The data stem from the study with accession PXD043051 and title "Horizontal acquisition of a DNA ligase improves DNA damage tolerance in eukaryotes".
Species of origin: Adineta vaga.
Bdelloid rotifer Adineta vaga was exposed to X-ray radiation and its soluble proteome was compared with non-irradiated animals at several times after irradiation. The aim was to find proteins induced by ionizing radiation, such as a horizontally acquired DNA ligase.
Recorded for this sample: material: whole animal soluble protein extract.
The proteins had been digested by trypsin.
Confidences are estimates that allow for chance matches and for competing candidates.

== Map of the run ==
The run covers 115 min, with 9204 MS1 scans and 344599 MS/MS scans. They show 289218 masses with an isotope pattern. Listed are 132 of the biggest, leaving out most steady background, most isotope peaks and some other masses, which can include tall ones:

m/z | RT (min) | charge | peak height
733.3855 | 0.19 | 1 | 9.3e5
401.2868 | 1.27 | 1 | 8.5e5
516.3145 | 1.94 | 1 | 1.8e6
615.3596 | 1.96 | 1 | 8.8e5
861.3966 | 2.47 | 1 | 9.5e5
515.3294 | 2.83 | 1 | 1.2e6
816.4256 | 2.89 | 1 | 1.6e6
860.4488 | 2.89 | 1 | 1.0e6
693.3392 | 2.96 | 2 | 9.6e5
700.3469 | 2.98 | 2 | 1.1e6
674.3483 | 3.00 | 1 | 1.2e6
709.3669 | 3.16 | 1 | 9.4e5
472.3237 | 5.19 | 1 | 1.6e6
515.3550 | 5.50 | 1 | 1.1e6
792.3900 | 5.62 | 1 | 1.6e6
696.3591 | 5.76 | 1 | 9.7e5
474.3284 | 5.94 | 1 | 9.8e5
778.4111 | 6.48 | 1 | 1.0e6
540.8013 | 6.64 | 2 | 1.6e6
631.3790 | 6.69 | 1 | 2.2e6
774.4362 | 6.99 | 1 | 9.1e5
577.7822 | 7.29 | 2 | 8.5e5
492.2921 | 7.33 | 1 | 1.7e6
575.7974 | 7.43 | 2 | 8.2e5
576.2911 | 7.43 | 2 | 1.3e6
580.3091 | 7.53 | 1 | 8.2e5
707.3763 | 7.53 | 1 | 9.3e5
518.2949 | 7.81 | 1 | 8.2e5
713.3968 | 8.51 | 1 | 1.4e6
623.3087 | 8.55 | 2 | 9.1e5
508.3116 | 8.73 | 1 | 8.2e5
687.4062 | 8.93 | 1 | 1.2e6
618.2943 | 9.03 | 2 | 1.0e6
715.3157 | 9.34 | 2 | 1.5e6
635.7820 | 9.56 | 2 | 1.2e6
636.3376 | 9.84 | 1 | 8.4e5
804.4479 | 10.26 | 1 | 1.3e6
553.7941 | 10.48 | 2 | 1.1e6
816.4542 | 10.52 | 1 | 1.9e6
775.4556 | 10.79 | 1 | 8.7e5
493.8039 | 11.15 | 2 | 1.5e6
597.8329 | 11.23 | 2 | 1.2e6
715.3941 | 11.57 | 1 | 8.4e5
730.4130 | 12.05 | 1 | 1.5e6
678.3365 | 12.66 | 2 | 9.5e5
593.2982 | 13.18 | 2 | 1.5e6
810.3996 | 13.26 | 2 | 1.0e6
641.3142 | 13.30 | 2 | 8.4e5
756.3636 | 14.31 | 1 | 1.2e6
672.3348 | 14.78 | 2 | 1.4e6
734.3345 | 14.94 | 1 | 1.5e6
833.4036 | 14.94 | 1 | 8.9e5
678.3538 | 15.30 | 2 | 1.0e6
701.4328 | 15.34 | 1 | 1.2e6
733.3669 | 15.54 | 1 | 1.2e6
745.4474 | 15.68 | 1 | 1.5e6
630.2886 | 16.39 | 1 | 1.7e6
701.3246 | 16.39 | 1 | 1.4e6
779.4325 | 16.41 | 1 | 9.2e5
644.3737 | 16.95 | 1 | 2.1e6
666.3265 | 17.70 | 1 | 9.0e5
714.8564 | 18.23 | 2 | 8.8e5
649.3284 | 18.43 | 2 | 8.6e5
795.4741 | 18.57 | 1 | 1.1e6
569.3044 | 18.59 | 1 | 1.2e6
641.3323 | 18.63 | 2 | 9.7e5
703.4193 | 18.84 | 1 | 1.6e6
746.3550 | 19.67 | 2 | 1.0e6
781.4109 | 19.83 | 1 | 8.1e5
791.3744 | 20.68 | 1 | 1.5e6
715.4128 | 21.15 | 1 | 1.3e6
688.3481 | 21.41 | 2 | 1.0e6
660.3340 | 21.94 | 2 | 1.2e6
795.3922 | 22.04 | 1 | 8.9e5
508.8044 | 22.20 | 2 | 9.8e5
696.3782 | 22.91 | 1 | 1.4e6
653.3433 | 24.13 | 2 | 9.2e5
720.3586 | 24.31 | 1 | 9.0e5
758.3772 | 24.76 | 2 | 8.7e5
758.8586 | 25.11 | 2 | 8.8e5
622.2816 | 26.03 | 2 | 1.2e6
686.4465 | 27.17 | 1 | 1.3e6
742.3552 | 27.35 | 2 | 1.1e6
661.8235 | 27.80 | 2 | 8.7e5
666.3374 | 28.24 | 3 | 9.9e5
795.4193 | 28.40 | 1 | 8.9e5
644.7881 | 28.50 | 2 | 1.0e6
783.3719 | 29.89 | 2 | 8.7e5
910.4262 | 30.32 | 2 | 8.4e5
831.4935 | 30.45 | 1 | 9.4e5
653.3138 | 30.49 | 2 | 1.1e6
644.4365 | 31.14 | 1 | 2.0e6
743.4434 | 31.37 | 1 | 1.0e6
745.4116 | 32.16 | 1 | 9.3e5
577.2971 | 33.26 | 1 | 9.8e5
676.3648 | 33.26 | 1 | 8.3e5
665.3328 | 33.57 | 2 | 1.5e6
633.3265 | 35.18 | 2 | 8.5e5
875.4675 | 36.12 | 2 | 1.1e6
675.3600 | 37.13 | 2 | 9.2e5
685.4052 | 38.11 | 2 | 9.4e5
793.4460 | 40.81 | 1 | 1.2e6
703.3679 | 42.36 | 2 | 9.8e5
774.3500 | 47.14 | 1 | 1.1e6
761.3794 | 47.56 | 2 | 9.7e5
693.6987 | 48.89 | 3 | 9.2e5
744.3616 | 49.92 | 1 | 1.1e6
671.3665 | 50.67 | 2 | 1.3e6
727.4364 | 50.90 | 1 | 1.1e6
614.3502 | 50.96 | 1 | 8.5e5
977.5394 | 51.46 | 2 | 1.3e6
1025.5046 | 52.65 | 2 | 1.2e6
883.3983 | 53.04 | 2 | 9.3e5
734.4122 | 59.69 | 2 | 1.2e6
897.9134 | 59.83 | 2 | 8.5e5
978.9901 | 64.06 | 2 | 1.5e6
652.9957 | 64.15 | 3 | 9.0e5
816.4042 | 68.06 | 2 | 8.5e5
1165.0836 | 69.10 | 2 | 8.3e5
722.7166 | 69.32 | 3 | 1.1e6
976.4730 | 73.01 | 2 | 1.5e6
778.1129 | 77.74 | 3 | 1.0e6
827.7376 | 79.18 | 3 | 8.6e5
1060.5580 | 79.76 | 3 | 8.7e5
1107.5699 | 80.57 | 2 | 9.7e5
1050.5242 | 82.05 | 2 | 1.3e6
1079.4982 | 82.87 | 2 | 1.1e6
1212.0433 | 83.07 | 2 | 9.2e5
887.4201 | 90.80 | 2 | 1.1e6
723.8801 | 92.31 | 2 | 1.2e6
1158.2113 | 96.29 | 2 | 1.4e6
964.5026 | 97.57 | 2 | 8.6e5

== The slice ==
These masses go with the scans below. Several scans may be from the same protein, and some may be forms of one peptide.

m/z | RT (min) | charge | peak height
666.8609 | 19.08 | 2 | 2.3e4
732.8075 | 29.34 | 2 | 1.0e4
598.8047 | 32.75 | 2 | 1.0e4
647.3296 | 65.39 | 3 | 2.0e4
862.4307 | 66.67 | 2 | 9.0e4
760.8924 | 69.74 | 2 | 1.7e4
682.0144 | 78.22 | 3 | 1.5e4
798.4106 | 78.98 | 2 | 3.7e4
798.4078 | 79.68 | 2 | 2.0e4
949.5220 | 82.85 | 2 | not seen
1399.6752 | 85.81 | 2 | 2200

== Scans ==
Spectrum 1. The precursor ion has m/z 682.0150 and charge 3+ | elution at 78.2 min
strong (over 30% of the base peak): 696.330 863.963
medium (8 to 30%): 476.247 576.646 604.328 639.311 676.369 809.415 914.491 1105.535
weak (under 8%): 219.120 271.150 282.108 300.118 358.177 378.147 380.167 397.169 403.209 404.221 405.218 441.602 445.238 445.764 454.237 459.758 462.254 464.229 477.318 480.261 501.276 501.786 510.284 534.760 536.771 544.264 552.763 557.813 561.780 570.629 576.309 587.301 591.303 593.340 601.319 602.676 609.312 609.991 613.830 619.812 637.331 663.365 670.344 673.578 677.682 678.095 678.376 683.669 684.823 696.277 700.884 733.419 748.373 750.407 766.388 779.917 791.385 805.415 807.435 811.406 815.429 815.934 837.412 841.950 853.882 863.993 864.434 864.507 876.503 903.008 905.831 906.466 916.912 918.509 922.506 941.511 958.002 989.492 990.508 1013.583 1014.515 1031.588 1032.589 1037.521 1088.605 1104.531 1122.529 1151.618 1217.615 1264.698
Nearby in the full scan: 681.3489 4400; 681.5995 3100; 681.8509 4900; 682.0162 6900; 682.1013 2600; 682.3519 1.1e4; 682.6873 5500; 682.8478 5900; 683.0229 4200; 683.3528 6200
First choice: ESTPAGTHLLDLIGYATER (confidence 0.99)
Peak assignments:
y4: 476.247
y5: 639.311
y6: 696.330
y7: 809.415
y7(2+): 405.218
y8: 922.506
y9: 1037.521
y12(2+): 700.884
y14(2+): 779.917
y15(2+): 815.429
y16(2+): 863.963
y16(3+): 576.309
y17(2+): 914.491
y17(3+): 609.991
y18(2+): 958.002
b11: 1122.529
b11(2+): 561.780
b3-H2O: 300.118
b4-H2O: 397.169
b10-H2O: 989.492
b11-H2O: 1104.531
b11-H2O(2+): 552.763
b12-H2O: 1217.615
b12-H2O(2+): 609.312
b16-H2O(2+): 811.406
internal PAGTH: 464.229
y15(2+) 13C: 815.934

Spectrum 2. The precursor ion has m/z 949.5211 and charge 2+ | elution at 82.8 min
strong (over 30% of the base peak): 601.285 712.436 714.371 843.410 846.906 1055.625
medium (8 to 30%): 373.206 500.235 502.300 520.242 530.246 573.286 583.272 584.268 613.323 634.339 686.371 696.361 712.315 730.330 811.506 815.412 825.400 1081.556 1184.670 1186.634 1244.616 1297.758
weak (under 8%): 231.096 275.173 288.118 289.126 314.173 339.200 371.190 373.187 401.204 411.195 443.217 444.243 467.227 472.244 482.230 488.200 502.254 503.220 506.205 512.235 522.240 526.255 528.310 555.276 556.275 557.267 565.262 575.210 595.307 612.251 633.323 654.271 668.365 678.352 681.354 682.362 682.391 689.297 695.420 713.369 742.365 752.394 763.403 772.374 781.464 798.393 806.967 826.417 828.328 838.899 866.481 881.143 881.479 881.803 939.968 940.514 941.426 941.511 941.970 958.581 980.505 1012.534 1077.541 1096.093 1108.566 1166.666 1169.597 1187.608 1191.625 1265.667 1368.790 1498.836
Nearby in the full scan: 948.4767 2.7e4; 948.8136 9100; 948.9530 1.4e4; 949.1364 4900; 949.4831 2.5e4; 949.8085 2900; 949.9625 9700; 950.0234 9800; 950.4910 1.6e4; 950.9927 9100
First choice: TEGIEALEPFVPIQVQK (confidence 0.99)
Peak assignments:
y2: 275.173
y4: 502.300
y6: 712.436
y7: 811.506
y8: 958.581
y9: 1055.625
y10: 1184.670
y11: 1297.758
y12: 1368.790
b2: 231.096
b3: 288.118
b4: 401.204
b5: 530.246
b6: 601.285
b7: 714.371
b8: 843.410
y10-H2O: 1166.666
b5-H2O: 512.235
b6-H2O: 583.272
b7-H2O: 696.361
b8-H2O: 825.400
a4: 373.206
a5: 502.254
a6: 573.286
a7: 686.371
a8: 815.412
prec-H2O(2+): 940.514
internal IEA: 314.173
internal GIEA: 371.190
internal EALE: 443.217
internal PFVPIQ: 682.391
Further peaks fit a co-eluting peptide: GFPGYMYTDLATIYER, charge 2, m/z 948.95; its peaks: y3 467.227, y5 681.354, y6 752.394, y8 980.505, y9 1081.556, y10 1244.616

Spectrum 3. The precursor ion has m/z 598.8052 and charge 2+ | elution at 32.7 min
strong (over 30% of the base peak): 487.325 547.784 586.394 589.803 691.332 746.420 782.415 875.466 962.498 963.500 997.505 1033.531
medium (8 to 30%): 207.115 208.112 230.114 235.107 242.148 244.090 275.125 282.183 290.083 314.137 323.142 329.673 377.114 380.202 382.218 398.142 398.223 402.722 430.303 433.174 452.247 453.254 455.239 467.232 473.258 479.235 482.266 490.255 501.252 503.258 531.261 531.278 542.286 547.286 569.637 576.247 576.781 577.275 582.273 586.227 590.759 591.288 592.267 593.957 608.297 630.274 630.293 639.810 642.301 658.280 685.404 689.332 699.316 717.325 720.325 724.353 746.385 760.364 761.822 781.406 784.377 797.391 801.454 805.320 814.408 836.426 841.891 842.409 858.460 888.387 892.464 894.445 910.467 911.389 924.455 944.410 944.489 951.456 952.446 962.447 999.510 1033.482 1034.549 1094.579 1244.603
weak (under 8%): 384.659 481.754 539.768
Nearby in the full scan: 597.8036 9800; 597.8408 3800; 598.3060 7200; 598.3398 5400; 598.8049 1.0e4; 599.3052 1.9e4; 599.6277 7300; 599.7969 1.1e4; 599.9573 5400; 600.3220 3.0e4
First choice: YASEC(cam)VGAIVK (confidence 0.99)
Peak assignments:
y4: 430.303
y5: 487.325
y6: 586.394
y7: 746.420
y8: 875.466
y9: 962.498
y9(2+): 481.754
y10: 1033.531
b2: 235.107
y9-H2O: 944.489
b4-H2O: 433.174
a2: 207.115
prec-H2O(2+): 589.803
internal GAI: 242.148
internal SEC(cam): 377.114
y9 13C: 963.500

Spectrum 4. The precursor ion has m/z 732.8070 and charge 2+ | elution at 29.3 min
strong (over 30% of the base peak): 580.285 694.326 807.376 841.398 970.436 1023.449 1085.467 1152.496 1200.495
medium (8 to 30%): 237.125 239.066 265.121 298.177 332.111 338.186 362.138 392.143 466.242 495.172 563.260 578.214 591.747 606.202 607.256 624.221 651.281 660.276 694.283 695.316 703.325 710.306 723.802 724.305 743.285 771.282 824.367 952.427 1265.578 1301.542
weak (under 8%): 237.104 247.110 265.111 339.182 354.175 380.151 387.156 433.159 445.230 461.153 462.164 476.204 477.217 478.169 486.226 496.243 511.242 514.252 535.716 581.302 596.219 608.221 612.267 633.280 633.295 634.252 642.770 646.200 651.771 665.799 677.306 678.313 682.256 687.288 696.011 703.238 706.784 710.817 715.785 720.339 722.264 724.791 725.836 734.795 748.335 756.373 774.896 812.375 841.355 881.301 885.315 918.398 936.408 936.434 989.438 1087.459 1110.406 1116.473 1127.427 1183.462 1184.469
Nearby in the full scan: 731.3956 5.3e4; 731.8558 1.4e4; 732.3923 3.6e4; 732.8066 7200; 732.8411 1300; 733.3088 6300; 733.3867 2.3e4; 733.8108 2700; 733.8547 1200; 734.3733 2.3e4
First choice: YTDDEFNNQYR (confidence 0.99)
Peak assignments:
y2: 338.186
y3: 466.242
y4: 580.285
y5: 694.326
y6: 841.398
y7: 970.436
y8: 1085.467
y9: 1200.495
y10: 1301.542
y10(2+): 651.281
b2: 265.121
b3: 380.151
b4: 495.172
b5: 624.221
b6: 771.282
b7: 885.315
b9: 1127.427
y4-NH3: 563.260
y5-NH3: 677.306
y6-NH3: 824.367
y7-H2O: 952.427
y7-NH3(2+): 477.217
y9-NH3: 1183.462
y9-H2O(2+): 591.747
y10-NH3(2+): 642.770
b2-H2O: 247.110
b3-H2O: 362.138
b5-H2O: 606.202
b9-NH3: 1110.406
a2: 237.125
a5: 596.219
a6: 743.285
prec-H2O(2+): 723.802
prec-NH3(2+): 724.305
internal TDD: 332.111
internal TDDE: 461.153
y9-NH3 13C: 1184.469

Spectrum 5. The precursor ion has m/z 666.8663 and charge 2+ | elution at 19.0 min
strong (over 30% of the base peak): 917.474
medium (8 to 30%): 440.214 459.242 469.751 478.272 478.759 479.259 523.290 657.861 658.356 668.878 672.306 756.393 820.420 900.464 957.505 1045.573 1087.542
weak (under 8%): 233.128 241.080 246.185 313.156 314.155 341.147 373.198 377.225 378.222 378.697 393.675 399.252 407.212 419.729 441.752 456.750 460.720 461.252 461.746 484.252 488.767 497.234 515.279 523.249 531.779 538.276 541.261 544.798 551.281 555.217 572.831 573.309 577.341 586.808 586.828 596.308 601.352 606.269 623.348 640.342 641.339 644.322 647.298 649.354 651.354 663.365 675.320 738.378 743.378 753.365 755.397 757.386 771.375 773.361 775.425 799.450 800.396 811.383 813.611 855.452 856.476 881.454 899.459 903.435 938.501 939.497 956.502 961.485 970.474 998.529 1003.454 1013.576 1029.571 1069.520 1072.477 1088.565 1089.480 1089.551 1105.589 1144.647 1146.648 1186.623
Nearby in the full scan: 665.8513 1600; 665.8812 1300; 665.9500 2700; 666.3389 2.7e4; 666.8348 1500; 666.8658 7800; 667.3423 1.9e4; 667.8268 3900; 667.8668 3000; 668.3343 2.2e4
First choice: STVKPNEVTMVK (confidence 0.99)
Peak assignments:
y2: 246.185
y3: 377.225
y4: 478.272
y5: 577.341
y7: 820.420
y8: 917.474
y8(2+): 459.242
y9: 1045.573
y9(2+): 523.290
y10: 1144.647
y10(2+): 572.831
y11(2+): 623.348
b7: 756.393
b7(2+): 378.697
b8: 855.452
b9: 956.502
b9(2+): 478.759
b10: 1087.542
b11: 1186.623
y4-NH3: 461.252
y8-H2O: 899.459
y8-NH3: 900.464
b7-H2O: 738.378
b9-H2O: 938.501
b9-H2O(2+): 469.751
b10-H2O: 1069.520
prec-H2O(2+): 657.861
prec-NH3(2+): 658.356
internal PNE: 341.147
internal PNEV: 440.214
internal PNEVT: 541.261
internal PNEVTM: 672.306
b9(2+) 13C: 479.259

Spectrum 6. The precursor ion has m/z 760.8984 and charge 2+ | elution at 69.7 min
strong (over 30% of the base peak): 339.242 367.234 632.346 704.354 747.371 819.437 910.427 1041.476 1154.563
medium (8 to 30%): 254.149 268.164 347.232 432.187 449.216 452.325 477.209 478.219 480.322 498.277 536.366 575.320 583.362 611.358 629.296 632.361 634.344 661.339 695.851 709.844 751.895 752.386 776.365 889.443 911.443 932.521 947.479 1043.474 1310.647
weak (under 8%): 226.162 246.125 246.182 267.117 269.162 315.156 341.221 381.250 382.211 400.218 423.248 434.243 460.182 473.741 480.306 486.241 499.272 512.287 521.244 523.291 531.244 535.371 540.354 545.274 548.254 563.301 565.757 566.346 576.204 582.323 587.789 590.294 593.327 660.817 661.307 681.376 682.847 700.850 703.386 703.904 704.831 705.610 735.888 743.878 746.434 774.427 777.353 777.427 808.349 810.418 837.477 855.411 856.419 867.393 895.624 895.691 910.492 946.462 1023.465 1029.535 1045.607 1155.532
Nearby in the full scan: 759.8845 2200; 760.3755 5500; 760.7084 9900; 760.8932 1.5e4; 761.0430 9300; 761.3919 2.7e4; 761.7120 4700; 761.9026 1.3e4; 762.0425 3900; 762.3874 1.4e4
First choice: LPGVLMYDGPMTVK (confidence 0.99)
Peak assignments:
y2: 246.182
y3: 347.232
y5: 575.320
y6: 632.346
y7: 747.371
y8: 910.427
y9: 1041.476
y9(2+): 521.244
y10: 1154.563
y12: 1310.647
y13(2+): 704.354
b3: 268.164
b4: 367.234
b5: 480.322
b6: 611.358
b7: 774.427
b8: 889.443
b9: 946.462
y9-H2O: 1023.465
y13-NH3(2+): 695.851
a4: 339.242
a5: 452.325
a6: 583.362
prec-H2O(2+): 751.895
prec-NH3(2+): 752.386
internal PGV: 254.149
internal PGVLM: 498.277
internal PGVLMY: 661.339

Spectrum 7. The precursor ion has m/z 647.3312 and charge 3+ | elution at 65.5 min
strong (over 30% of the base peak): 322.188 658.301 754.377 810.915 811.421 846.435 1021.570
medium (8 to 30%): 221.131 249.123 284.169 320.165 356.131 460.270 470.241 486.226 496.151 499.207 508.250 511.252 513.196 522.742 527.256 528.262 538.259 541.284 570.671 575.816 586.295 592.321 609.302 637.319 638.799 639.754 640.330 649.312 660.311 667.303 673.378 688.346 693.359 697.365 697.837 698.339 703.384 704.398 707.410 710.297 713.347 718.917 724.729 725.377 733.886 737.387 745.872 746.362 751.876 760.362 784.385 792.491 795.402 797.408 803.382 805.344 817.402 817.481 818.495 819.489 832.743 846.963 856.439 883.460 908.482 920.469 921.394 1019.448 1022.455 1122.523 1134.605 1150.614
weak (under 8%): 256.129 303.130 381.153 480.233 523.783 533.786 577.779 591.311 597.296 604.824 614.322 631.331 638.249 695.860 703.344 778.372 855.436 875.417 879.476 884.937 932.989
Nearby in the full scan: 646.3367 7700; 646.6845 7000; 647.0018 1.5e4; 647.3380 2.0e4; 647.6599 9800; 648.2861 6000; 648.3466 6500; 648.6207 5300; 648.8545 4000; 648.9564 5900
First choice: TFAINNEEILKETDFR (confidence 0.99)
Peak assignments:
y2: 322.188
y4: 538.259
y5: 667.303
y6: 795.402
y7: 908.482
y8: 1021.570
y9: 1150.614
y9(2+): 575.816
y10(2+): 640.330
y11(2+): 697.365
y12(2+): 754.377
y13(2+): 810.915
y14(2+): 846.435
b2: 249.123
b3: 320.165
y6-NH3: 778.372
y10-H2O(2+): 631.331
y11-H2O(2+): 688.346
y12-NH3(2+): 745.872
b12-NH3(2+): 693.359
a2: 221.131
y13(2+) 13C: 811.421

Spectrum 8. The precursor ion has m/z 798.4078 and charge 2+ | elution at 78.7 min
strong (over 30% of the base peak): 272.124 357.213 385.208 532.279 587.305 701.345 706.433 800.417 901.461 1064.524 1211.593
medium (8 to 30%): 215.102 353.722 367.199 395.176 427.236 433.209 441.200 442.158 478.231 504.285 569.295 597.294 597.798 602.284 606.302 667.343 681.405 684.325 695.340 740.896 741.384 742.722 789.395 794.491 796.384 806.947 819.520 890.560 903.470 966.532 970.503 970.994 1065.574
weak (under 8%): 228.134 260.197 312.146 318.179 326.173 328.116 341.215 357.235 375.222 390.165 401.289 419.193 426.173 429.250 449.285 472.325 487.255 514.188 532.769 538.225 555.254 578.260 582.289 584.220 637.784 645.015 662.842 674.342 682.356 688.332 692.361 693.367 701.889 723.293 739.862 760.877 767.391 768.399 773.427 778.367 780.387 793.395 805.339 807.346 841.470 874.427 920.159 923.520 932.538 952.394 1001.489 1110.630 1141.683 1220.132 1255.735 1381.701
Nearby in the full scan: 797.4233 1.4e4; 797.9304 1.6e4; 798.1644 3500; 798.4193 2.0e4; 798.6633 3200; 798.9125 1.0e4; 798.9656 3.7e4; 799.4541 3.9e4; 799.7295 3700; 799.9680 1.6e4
First choice: DVGLFYTVDPNDLK (confidence 0.99)
Peak assignments:
y2: 260.197
y3: 375.222
y6: 701.345
y7: 800.417
y8: 901.461
y9: 1064.524
y9(2+): 532.769
y10: 1211.593
y10(2+): 606.302
y11(2+): 662.842
y12: 1381.701
b2: 215.102
b3: 272.124
b4: 385.208
b5: 532.279
b6: 695.340
b7: 796.384
y3-H2O: 357.213
y5-NH3: 569.295
y6-NH3: 684.325
y10-H2O(2+): 597.294
b4-H2O: 367.199
a5: 504.285
a6: 667.343
prec-H2O(2+): 789.395
internal GLF: 318.179
internal DPND: 442.158

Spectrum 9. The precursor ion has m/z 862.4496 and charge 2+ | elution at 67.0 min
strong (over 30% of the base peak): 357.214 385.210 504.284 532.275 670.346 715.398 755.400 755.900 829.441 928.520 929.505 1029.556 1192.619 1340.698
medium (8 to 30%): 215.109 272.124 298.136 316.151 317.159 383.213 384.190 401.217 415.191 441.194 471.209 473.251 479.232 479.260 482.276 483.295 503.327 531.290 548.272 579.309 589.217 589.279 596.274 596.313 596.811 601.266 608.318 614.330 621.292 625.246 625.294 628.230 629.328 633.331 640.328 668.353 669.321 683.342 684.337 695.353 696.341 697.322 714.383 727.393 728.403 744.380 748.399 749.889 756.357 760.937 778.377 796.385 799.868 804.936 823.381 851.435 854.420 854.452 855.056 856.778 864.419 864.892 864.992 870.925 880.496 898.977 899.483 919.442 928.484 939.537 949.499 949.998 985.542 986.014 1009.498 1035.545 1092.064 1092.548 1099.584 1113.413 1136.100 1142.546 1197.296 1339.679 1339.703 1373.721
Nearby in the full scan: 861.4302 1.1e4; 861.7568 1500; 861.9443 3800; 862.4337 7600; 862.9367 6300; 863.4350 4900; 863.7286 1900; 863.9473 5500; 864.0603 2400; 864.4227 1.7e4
Compared with scan 8, this peptide measures about 128.08 Da heavier. Recurring here: that scan's b3, b4, b5 and b7. Shifted by that mass, divided by the ion's charge: that scan's y6 to 829.441 (y7 here), y8 to 1029.556 (y9 here), y9 to 1192.619 (y10 here), y9(2+) to 596.811 (y10(2+) here), y10 to 1339.679 (y11 here).
First choice: DVGLFYTVDPNDLKK (confidence 0.99)
Peak assignments:
y7: 829.441
y9: 1029.556
y10: 1192.619
y10(2+): 596.811
y11: 1339.679
y11(2+): 670.346
y13(2+): 755.400
y14(2+): 804.936
b3: 272.124
b4: 385.210
b5: 532.275
b7: 796.385
b7-H2O: 778.377
a4: 357.214
a5: 504.284
internal TVD: 316.151
y13(2+) 13C: 755.900

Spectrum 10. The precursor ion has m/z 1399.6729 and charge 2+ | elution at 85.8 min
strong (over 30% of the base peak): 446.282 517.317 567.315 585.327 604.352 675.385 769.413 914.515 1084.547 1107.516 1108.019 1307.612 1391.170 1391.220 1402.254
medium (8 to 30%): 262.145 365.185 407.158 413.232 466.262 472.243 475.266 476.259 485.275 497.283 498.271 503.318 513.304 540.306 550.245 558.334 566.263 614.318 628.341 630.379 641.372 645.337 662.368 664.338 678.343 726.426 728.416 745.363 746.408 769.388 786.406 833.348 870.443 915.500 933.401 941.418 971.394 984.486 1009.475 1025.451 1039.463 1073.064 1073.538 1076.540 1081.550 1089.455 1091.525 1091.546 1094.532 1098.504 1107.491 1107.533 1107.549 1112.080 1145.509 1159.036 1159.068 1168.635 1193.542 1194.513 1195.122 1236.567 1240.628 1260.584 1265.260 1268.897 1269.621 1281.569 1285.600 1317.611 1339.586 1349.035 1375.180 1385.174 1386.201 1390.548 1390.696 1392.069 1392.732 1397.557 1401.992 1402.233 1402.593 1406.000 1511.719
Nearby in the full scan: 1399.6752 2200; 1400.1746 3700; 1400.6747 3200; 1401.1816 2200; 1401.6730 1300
First choice: LALDATPSPNNEQMWDTPAAASAWLK (confidence 0.90)
Peak assignments:
y3: 446.282
y4: 517.317
y5: 604.352
y6: 675.385
y7: 746.408
y9: 914.515
y20(2+): 1107.516
y22(2+): 1193.542
y24(2+): 1307.612
b4: 413.232
b6: 585.327
b8: 769.413
b11: 1094.532
y7-H2O: 728.416
y20-H2O(2+): 1098.504
b5-H2O: 466.262
b6-H2O: 567.315
b11-H2O: 1076.540
prec-H2O(2+): 1390.696
prec-NH3(2+): 1391.170
y20(2+) 13C: 1108.019

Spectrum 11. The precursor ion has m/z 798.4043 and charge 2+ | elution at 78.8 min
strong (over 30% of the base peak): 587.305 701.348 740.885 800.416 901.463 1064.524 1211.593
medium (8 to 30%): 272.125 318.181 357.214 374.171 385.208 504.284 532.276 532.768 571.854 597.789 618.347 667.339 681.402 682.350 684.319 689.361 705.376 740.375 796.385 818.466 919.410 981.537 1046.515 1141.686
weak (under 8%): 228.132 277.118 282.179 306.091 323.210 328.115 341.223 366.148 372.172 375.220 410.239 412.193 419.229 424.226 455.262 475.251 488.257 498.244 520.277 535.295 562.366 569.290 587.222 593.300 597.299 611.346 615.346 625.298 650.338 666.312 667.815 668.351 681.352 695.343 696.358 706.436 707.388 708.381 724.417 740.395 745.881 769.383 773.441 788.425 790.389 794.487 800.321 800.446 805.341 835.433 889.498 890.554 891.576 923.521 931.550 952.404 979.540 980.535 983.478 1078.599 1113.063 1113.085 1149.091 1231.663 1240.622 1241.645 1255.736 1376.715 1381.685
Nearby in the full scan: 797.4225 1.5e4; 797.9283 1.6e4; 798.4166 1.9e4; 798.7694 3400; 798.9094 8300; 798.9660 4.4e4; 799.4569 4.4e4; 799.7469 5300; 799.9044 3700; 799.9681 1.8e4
The same precursor as scan 8 and at about the same time. Shared peaks include scan 8's y3, y6, y7, y8, y9, y9(2+), y10 and y12.
First choice: DVGLFYTVDPNDLK (confidence 0.99)
Peak assignments:
y3: 375.220
y6: 701.348
y7: 800.416
y8: 901.463
y9: 1064.524
y9(2+): 532.768
y10: 1211.593
y12: 1381.685
y13(2+): 740.885
b3: 272.125
b4: 385.208
b5: 532.276
b6: 695.343
b7: 796.385
y3-H2O: 357.214
y5-NH3: 569.290
y6-NH3: 684.319
y9-H2O: 1046.515
y10-H2O(2+): 597.299
y10-NH3(2+): 597.789
y12-H2O(2+): 682.350
a5: 504.284
internal GLF: 318.181
internal LFY: 424.226

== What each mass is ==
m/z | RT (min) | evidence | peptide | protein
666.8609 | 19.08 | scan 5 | STVKPNEVTMVK | Small ribosomal subunit protein mS29 (A0A813WJW6)
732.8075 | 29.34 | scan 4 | YTDDEFNNQYR | a variant or close relative of Small ribosomal subunit protein mS29 (A0A813WJW6)
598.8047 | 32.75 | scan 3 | YASEC(cam)VGAIVK | Small ribosomal subunit protein mS29 (A0A813WJW6)
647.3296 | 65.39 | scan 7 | TFAINNEEILKETDFR | Small ribosomal subunit protein mS29 (A0A813WJW6)
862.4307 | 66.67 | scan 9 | DVGLFYTVDPNDLKK | Small ribosomal subunit protein mS29 (A0A813WJW6)
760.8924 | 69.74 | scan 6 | LPGVLMYDGPMTVK | Small ribosomal subunit protein mS29 (A0A813WJW6)
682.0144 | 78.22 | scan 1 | ESTPAGTHLLDLIGYATER | a variant or close relative of Small ribosomal subunit protein mS29 (A0A813WJW6)
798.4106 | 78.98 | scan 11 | DVGLFYTVDPNDLK | Small ribosomal subunit protein mS29 (A0A813WJW6)
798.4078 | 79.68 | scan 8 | DVGLFYTVDPNDLK | Small ribosomal subunit protein mS29 (A0A813WJW6)
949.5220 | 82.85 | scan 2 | TEGIEALEPFVPIQVQK | Small ribosomal subunit protein mS29 (A0A813WJW6)
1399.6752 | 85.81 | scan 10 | LALDATPSPNNEQMWDTPAAASAWLK | Small ribosomal subunit protein mS29 (A0A813WJW6)

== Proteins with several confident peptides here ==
- Scans 1, 2, 3, 4, 5, 6, 7, 8, 9, 10 and 11: 10 peptides of Small ribosomal subunit protein mS29 (XAT740_LOCUS5883, A0A813WJW6, Adineta ricciae) or of its close relatives.